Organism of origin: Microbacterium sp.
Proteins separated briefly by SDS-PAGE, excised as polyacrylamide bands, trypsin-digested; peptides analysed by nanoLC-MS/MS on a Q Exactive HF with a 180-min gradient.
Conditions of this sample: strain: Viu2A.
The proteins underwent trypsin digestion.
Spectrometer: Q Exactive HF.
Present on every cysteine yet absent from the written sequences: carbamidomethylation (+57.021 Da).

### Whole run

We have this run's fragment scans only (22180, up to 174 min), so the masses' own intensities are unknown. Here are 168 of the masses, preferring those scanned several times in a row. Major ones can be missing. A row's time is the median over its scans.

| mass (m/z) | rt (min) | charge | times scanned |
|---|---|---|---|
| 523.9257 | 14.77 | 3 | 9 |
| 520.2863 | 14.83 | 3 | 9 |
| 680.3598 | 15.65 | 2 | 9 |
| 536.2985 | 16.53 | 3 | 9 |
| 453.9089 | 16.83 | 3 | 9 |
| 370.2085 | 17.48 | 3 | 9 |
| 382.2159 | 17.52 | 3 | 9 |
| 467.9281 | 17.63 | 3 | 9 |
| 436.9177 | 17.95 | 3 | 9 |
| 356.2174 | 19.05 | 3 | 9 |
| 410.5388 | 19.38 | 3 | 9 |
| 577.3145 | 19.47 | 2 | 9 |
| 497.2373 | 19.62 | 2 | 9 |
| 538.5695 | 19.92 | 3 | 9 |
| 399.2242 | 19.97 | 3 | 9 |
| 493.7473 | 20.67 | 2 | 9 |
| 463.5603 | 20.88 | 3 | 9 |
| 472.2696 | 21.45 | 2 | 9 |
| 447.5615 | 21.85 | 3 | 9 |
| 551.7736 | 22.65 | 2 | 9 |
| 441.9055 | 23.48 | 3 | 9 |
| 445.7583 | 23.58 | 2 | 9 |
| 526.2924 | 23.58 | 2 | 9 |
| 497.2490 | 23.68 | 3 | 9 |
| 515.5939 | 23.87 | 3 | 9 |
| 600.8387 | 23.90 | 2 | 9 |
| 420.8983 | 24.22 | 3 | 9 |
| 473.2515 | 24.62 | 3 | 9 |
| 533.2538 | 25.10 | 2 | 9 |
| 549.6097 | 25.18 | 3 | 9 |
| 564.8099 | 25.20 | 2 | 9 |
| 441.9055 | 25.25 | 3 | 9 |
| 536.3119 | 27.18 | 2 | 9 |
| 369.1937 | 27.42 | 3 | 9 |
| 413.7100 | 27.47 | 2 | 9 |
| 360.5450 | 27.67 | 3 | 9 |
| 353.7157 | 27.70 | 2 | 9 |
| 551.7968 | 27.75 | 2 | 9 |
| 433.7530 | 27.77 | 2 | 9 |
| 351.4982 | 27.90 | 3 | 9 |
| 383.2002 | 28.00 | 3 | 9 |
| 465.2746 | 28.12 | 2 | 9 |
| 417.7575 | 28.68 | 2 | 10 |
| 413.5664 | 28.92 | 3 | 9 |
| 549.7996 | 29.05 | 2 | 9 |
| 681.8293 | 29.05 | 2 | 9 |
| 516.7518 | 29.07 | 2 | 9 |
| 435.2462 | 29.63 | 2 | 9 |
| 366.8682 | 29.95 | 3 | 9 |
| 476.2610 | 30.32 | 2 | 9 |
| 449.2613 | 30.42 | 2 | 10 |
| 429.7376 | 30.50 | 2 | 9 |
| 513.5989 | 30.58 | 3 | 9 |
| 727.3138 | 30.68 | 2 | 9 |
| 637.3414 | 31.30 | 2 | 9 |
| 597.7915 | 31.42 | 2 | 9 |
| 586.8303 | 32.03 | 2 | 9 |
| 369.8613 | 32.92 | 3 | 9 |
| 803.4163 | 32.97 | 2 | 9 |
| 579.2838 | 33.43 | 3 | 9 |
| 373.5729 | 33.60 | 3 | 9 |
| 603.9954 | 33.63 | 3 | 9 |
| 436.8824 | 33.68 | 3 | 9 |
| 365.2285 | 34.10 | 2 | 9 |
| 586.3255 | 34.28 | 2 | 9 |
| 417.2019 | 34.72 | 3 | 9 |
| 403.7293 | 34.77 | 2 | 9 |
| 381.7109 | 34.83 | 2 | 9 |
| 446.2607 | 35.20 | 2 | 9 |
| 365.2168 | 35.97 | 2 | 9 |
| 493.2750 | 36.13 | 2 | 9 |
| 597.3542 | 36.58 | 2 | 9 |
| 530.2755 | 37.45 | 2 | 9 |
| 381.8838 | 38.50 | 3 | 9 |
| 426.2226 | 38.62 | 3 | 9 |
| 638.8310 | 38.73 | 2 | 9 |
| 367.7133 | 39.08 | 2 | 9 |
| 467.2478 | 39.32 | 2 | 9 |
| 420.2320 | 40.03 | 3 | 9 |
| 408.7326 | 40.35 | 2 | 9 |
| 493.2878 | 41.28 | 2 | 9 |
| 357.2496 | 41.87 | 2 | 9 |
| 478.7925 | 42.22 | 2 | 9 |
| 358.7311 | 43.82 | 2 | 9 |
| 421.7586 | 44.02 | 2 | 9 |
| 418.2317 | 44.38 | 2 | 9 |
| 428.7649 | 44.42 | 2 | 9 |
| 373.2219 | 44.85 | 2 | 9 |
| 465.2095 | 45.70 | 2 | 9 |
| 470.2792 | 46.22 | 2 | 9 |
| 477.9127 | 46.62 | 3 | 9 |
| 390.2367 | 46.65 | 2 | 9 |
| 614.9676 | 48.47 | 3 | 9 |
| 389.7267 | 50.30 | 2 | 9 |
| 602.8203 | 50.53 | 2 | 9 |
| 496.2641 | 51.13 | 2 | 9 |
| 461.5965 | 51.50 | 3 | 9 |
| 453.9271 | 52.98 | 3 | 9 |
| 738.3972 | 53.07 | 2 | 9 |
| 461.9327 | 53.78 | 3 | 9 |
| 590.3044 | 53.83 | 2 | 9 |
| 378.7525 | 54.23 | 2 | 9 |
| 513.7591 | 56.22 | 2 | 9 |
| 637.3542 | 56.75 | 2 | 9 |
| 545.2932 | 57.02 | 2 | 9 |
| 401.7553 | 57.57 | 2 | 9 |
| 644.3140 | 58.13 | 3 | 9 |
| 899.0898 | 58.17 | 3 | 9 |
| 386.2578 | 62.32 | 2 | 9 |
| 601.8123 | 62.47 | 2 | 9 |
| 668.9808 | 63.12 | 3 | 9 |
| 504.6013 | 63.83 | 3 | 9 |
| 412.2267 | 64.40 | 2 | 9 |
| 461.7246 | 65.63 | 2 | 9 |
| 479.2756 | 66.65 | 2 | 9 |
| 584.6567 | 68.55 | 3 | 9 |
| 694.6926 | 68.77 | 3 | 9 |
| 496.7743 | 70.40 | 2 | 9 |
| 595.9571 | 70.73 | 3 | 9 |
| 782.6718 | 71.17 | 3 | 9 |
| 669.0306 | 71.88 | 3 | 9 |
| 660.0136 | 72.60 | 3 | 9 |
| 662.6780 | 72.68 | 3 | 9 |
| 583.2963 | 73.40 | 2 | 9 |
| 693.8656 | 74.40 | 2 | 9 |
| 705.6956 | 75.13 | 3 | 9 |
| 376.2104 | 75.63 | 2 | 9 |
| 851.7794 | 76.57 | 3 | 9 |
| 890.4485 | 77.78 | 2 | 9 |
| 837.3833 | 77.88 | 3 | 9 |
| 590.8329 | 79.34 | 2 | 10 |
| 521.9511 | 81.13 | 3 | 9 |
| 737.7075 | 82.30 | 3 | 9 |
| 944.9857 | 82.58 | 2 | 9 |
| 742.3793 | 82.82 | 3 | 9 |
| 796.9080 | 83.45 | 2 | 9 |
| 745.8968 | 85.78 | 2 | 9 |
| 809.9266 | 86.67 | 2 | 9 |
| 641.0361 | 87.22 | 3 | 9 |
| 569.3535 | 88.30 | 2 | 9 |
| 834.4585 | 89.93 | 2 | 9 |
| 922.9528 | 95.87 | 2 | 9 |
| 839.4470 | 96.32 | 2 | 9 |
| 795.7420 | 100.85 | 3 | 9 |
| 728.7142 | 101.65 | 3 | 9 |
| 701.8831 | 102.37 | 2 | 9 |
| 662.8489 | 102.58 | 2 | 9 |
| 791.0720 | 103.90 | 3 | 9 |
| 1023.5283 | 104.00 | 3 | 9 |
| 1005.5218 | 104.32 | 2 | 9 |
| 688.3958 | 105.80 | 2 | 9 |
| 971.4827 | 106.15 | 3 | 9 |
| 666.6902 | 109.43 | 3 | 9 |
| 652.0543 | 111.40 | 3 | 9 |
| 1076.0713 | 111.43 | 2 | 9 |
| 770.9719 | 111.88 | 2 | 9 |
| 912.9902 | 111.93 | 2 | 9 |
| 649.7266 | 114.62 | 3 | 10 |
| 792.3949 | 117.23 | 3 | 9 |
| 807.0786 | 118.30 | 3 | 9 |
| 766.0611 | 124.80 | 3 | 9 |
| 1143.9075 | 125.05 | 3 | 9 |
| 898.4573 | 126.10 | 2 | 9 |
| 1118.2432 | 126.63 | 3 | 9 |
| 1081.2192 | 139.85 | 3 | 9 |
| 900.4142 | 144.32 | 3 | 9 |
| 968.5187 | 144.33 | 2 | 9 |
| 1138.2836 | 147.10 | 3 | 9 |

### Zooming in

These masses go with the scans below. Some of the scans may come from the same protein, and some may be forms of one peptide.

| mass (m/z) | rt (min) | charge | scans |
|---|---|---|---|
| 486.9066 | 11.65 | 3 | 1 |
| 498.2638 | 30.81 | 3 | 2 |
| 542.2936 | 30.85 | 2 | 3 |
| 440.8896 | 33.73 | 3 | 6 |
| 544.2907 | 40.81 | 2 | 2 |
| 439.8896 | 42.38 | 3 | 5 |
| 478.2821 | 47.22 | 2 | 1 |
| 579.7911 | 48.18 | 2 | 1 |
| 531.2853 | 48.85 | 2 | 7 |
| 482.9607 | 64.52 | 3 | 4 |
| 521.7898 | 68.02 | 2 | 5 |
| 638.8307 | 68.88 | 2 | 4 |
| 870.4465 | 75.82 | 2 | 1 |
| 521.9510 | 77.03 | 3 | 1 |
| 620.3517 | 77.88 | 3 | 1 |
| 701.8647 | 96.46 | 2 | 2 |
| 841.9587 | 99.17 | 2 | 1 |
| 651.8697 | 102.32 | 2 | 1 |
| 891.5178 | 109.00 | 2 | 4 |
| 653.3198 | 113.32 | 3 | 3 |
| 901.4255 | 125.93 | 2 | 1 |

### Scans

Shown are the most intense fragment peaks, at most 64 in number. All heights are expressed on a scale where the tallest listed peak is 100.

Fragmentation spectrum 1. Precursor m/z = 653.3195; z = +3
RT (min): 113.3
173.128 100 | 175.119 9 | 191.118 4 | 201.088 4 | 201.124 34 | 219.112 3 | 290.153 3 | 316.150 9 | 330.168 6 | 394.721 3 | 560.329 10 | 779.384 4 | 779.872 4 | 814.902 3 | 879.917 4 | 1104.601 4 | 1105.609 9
ID: SLEAFAMFASDLDAASRR (0.90)
Peak labels: 173.128 a2, 175.119 y1, 191.118 internal AF-CO, 201.088 internal EA, 201.124 b2, 219.112 internal AF, 290.153 internal AFA, 316.150 internal SDL, 330.168 b3, 394.721 y7²⁺, 560.329 y5, 779.384 y14²⁺, 814.902 y15²⁺

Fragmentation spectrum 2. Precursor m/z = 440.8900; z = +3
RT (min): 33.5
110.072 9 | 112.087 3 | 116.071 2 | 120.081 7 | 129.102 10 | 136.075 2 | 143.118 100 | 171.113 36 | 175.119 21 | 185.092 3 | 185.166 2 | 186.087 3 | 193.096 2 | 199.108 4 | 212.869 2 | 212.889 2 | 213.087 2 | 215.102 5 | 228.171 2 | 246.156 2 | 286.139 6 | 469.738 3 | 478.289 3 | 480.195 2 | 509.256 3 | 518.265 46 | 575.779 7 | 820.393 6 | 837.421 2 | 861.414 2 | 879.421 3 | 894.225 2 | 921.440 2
ID: AVDPTTEEFRR (0.99)
Peak labels: 112.087 R-NH3 immonium, 120.081 F immonium, 143.118 a2, 171.113 b2, 175.119 y1, 185.092 internal DP-CO, 199.108 internal PT, 213.087 internal DP, 215.102 internal VD, 286.139 b3, 469.738 y7²⁺, 478.289 y3, 509.256 y8-H2O²⁺, 518.265 y8²⁺, 575.779 y9²⁺, 820.393 y6-NH3, 837.421 y6, 921.440 y7-NH3

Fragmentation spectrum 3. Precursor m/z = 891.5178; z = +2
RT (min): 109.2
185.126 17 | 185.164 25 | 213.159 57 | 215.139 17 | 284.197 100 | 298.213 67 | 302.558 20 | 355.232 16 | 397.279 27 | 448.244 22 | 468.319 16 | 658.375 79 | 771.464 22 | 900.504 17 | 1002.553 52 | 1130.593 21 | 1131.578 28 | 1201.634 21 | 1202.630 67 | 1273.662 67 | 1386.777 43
ID: VIALLAAETELPITEAK (0.98)
Peak labels: 185.126 internal IA, 185.164 a2, 213.159 b2, 215.139 internal IT, 284.197 b3, 298.213 internal IAL, 397.279 b4, 448.244 y4, 658.375 y6, 771.464 y7, 900.504 y8, 1130.593 y10, 1201.634 y11

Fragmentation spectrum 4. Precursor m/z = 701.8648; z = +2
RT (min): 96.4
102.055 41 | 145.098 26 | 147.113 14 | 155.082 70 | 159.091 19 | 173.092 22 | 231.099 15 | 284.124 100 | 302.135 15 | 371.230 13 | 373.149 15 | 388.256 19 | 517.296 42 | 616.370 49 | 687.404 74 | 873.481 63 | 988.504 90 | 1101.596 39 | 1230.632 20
ID: ATELDWAVEQLK (0.85); ATEIDWAVEQLK (0.10)
Mass alone cannot separate the I and L versions.
Peak labels for the leading candidate: 102.055 E immonium, 145.098 a2, 147.113 y1, 155.082 b2-H2O, 159.091 W immonium, 173.092 b2, 231.099 internal TE, 284.124 b3-H2O, 302.135 b3, 371.230 y3-NH3, 373.149 internal DWA, 388.256 y3, 517.296 y4, 616.370 y5, 687.404 y6, 873.481 y7, 988.504 y8, 1101.596 y9, 1230.632 y10

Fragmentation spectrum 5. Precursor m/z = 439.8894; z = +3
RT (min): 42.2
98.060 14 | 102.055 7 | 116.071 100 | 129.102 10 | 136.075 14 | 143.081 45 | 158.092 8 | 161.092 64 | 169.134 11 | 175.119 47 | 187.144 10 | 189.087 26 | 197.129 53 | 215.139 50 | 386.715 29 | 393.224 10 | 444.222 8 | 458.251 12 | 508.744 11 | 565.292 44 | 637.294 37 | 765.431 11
ID: STLEDGRTPWR (0.99)
Peak labels: 102.055 E immonium, 158.092 y1-NH3, 161.092 a2, 175.119 y1, 189.087 b2, 386.715 y6²⁺, 444.222 y7²⁺, 458.251 y3, 508.744 y8²⁺, 565.292 y9²⁺

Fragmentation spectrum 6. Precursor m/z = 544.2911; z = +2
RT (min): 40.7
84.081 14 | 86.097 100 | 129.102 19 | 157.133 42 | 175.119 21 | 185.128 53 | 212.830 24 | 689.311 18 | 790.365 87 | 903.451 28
ID: ALITNDAVDR (0.90)
Peak labels: 86.097 L/I immonium, 157.133 a2, 175.119 y1, 185.128 b2, 689.311 y6, 790.365 y7, 903.451 y8

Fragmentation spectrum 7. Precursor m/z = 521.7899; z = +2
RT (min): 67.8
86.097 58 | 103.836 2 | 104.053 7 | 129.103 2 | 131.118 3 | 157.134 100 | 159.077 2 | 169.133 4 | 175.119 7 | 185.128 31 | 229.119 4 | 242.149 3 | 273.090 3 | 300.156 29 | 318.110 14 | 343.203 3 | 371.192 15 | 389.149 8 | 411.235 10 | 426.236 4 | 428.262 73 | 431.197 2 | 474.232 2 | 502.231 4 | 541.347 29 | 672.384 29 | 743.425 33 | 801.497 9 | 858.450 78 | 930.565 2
ID: AIDAMIPVGR (0.99)
Peak labels: 86.097 L/I immonium, 104.053 M immonium, 157.134 a2, 175.119 y1, 185.128 b2, 229.119 internal ID, 300.156 b3, 318.110 internal DAM, 371.192 b4, 411.235 y4-NH3, 428.262 y4, 431.197 internal IDAM, 502.231 b5, 541.347 y5, 672.384 y6, 743.425 y7, 858.450 y8

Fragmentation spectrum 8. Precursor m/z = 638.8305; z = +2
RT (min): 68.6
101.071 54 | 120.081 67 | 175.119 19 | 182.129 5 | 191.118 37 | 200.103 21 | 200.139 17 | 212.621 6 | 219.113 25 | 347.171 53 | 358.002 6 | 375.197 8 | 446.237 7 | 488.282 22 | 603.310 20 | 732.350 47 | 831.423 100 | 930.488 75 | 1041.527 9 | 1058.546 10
ID: FAQVVEDIAER (0.99)
Peak labels: 101.071 Q immonium, 120.081 F immonium, 175.119 y1, 191.118 a2, 200.103 internal AQ, 219.113 b2, 347.171 b3, 375.197 y3, 446.237 b4, 488.282 y4, 603.310 y5, 732.350 y6, 831.423 y7, 930.488 y8, 1041.527 y9-NH3, 1058.546 y9

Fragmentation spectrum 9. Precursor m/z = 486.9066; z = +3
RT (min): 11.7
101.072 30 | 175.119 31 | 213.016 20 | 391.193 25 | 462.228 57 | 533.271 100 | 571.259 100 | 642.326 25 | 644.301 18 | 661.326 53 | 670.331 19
ID: NDRGQVQQAATDR (0.99)
Peak labels: 101.072 Q immonium, 175.119 y1, 391.193 y3, 462.228 y4, 533.271 y5, 571.259 b5, 644.301 y6-NH3, 661.326 y6, 670.331 b6

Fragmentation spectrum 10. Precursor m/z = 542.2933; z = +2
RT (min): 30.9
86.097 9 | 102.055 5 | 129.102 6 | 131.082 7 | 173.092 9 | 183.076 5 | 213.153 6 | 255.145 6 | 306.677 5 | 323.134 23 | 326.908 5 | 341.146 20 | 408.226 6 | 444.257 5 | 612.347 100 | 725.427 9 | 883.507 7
ID: EAGTLPATAPR (0.90)
Peak labels: 86.097 L/I immonium, 102.055 a1, 173.092 a2, 183.076 b2-H2O, 255.145 y2-NH3, 306.677 y6²⁺, 341.146 b4-H2O, 444.257 y4, 612.347 y6, 725.427 y7, 883.507 y9

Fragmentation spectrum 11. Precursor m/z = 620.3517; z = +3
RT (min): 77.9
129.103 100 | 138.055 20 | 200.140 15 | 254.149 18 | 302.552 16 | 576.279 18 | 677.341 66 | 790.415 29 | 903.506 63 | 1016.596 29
ID: AKESTGLGVLLITHYTR (0.90)
Peak labels: 200.140 b2, 576.279 y4, 677.341 y5, 790.415 y6, 903.506 y7, 1016.596 y8

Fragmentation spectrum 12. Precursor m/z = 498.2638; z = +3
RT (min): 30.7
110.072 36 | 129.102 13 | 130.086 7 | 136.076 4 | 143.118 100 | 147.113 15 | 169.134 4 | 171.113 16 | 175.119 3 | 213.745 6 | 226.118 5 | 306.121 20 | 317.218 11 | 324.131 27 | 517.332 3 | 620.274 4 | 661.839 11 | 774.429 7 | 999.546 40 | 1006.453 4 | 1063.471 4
ID: AVGEHPQAADTVGIK (0.90)
Peak labels: 110.072 H immonium, 129.102 y1-H2O, 130.086 y1-NH3, 143.118 a2, 147.113 y1, 171.113 b2, 226.118 internal PQ, 306.121 internal GEH-H2O, 317.218 y3, 324.131 internal GEH, 517.332 y5, 661.839 y13²⁺, 774.429 y8, 999.546 y10

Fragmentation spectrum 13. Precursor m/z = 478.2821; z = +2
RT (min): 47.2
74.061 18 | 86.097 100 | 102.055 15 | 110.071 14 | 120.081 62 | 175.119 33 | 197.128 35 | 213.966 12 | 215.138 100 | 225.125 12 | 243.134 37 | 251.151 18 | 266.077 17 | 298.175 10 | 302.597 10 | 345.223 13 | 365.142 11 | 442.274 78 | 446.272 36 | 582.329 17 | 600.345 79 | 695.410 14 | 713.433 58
ID: EILGTPAVR (0.99)
Peak labels: 74.061 T immonium, 86.097 L/I immonium, 102.055 a1, 175.119 y1, 215.138 a2, 225.125 b2-H2O, 243.134 b2, 345.223 y3, 442.274 y4, 582.329 y6-H2O, 600.345 y6, 695.410 y7-H2O, 713.433 y7

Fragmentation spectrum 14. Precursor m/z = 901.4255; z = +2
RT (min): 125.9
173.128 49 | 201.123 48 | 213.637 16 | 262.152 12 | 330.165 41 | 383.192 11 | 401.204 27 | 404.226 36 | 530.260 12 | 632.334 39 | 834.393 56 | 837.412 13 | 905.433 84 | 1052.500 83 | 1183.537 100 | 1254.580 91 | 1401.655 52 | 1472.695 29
Compared with scan 1, this peptide measures about 156.10 Da lighter. Shared peaks include scan 1's b2 and b3. Shifted by that mass: that scan's y5 to 404.226 (y4 here).
ID: SLEAFAMFASDLDAASR (0.99)
Peak labels: 173.128 a2, 201.123 b2, 262.152 y2, 330.165 b3, 383.192 b4-H2O, 401.204 b4, 404.226 y4, 530.260 b5-H2O, 632.334 y6, 834.393 y8, 905.433 y9, 1052.500 y10, 1183.537 y11, 1254.580 y12, 1401.655 y13, 1472.695 y14

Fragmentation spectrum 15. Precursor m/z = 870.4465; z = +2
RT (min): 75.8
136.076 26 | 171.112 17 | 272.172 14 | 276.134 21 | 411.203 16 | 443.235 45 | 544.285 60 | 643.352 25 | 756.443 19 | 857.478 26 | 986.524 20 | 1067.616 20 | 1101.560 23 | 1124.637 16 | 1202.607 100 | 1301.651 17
ID: GIEGDGSGPITLVTPNGR (0.90)
Peak labels: 171.112 b2, 443.235 y4, 544.285 y5, 643.352 y6, 756.443 y7, 857.478 y8, 1067.616 y10, 1124.637 y11

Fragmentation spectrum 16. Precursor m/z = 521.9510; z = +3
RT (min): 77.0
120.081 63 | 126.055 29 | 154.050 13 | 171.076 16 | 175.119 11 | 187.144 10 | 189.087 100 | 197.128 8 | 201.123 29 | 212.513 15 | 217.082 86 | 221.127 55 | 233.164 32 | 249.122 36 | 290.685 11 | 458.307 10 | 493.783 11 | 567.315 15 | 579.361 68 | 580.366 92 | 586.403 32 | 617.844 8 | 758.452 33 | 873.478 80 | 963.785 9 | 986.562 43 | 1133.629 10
ID: SEITFIDGDKGILR (0.99)
Peak labels: 120.081 F immonium, 175.119 y1, 189.087 a2, 217.082 b2, 221.127 internal TF-CO, 249.122 internal TF, 458.307 y4, 493.783 y9²⁺, 567.315 y10²⁺, 586.403 y5, 617.844 y11²⁺, 758.452 y7, 873.478 y8, 986.562 y9, 1133.629 y10

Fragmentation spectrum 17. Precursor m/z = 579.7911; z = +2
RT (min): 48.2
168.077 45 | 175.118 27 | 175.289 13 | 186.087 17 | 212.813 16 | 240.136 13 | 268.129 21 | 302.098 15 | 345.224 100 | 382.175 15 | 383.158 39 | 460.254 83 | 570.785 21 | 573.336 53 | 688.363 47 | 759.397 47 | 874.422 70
ID: ADAAADALDVAR (0.85)
Peak labels: 175.118 y1, 345.224 y3, 382.175 b5-H2O, 460.254 y4, 570.785 p-H2O²⁺, 573.336 y5, 759.397 y7

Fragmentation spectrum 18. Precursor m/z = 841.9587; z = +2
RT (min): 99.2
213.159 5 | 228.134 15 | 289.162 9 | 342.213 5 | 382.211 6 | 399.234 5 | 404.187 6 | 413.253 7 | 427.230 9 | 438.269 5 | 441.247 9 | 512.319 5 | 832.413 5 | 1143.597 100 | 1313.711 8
ID: VAGAAGIPTILSLDDGGR (0.90)
Peak labels: 228.134 b3, 289.162 y3, 399.234 a6, 404.187 y4, 427.230 b6, 832.413 y8, 1143.597 y11, 1313.711 y13

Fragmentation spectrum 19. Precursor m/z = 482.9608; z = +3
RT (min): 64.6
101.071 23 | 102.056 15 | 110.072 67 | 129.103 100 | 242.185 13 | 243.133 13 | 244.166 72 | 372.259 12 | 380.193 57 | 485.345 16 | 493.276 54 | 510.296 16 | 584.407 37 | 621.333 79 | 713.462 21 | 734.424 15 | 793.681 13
ID: HEILQLEVLKPK (0.99)
Peak labels: 101.071 Q immonium, 102.056 E immonium, 110.072 H immonium, 129.103 y1-H2O, 242.185 internal LK, 243.133 internal EI, 244.166 y2, 372.259 y3, 380.193 b3, 485.345 y4, 493.276 b4, 584.407 y5, 621.333 b5, 713.462 y6, 734.424 b6

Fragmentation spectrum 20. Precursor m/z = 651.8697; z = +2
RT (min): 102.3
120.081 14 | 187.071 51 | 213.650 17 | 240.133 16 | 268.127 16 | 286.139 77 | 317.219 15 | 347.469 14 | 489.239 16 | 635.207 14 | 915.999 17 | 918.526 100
ID: EGVVPDLYLLGK (0.90)
Peak labels: 187.071 b2, 268.127 b3-H2O, 286.139 b3, 317.219 y3, 918.526 y8

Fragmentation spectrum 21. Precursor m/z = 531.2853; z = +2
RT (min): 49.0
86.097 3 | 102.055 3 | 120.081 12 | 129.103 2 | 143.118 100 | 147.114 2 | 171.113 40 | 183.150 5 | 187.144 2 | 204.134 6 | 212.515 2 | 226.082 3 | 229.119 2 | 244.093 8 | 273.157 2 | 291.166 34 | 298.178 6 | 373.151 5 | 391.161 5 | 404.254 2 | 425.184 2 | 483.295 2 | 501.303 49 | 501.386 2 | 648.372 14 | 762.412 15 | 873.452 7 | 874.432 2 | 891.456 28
ID: AVENFPISGK (0.99)
Peak labels: 86.097 L/I immonium, 102.055 E immonium, 120.081 F immonium, 129.103 y1-H2O, 143.118 a2, 147.114 y1, 171.113 b2, 204.134 y2, 226.082 internal EN-H2O, 229.119 internal VE, 244.093 internal EN, 273.157 y3-H2O, 291.166 y3, 298.178 internal PIS, 373.151 internal ENF-H2O, 391.161 internal ENF, 404.254 y4, 483.295 y5-H2O, 501.303 y5, 648.372 y6, 762.412 y7, 873.452 y8-H2O, 874.432 y8-NH3, 891.456 y8

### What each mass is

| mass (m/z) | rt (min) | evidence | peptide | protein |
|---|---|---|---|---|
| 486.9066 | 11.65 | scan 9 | NDRGQVQQAATDR | secA |
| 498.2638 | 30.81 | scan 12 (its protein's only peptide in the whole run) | AVGEHPQAADTVGIK | ABC transporter permease (A0A2T7WXK9) (rests on one peptide) |
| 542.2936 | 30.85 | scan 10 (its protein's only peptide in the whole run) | EAGTLPATAPR | Cytosine permease (A0A4Y4BAY4) (rests on one peptide) |
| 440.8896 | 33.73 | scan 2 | AVDPTTEEFRR | aroB |
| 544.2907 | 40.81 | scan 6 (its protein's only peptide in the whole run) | ALITNDAVDR | L-glutamate gamma-semialdehyde dehydrogenase (A0A4Y4B6J0) (rests on one peptide) |
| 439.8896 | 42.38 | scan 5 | STLEDGRTPWR | valS |
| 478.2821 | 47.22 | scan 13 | EILGTPAVR | DNA topoisomerase (ATP-hydrolyzing) (A0AAD3X5T5) |
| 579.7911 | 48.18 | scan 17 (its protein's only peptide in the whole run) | ADAAADALDVAR | Transposase (A0AAJ5VCG0) (rests on one peptide) |
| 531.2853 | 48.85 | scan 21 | AVENFPISGK | fumC |
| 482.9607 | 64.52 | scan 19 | HEILQLEVLKPK | sufC |
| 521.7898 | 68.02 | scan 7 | AIDAMIPVGR | atpA |
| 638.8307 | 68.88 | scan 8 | FAQVVEDIAER | secA |
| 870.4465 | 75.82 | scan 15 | GIEGDGSGPITLVTPNGR | Oxidoreductase (A0A4Y4BBV1) |
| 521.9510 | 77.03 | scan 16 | SEITFIDGDKGILR | gltA |
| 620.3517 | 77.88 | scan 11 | AKESTGLGVLLITHYTR | sufC |
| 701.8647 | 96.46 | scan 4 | ATELDWAVEQLK | rocD |
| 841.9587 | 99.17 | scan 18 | VAGAAGIPTILSLDDGGR | ileS |
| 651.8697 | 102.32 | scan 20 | EGVVPDLYLLGK | rocD |
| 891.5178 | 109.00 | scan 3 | VIALLAAETELPITEAK | fumC |
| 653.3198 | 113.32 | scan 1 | SLEAFAMFASDLDAASRR | atpA |
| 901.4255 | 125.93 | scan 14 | SLEAFAMFASDLDAASR | atpA |

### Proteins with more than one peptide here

- Scans 1, 7 and 14: 3 peptides of F0F1 ATP synthase subunit alpha (atpA, A0ACD4B1R8, Microbacterium maritypicum). These scans cover residues 156-165 and 403-420 of its 546 residues.
- Scans 3 and 21: 2 peptides of Fumarate hydratase class II (fumC, A0AAD3X3T4, Microbacterium maritypicum). These scans cover residues 31-40 and 242-258 of its 464 residues.
- Scans 4 and 20: 2 peptides of ornithine aminotransferase (rocD, A0A4Y4BBV9, Microbacterium maritypicum). These scans cover residues 245-256 and 385-396 of its 401 residues.
- Scans 8 and 9: 2 peptides of Protein translocase subunit SecA (secA, A0AAJ5V9M0, Microbacterium maritypicum). These scans cover residues 417-427 and 873-885 of its 933 residues.
- Scans 11 and 19: 2 peptides of ABC transporter ATP-binding protein (sufC, A0A4Y4BCS2, Microbacterium maritypicum). These scans cover residues 156-167 and 193-209 of its 256 residues.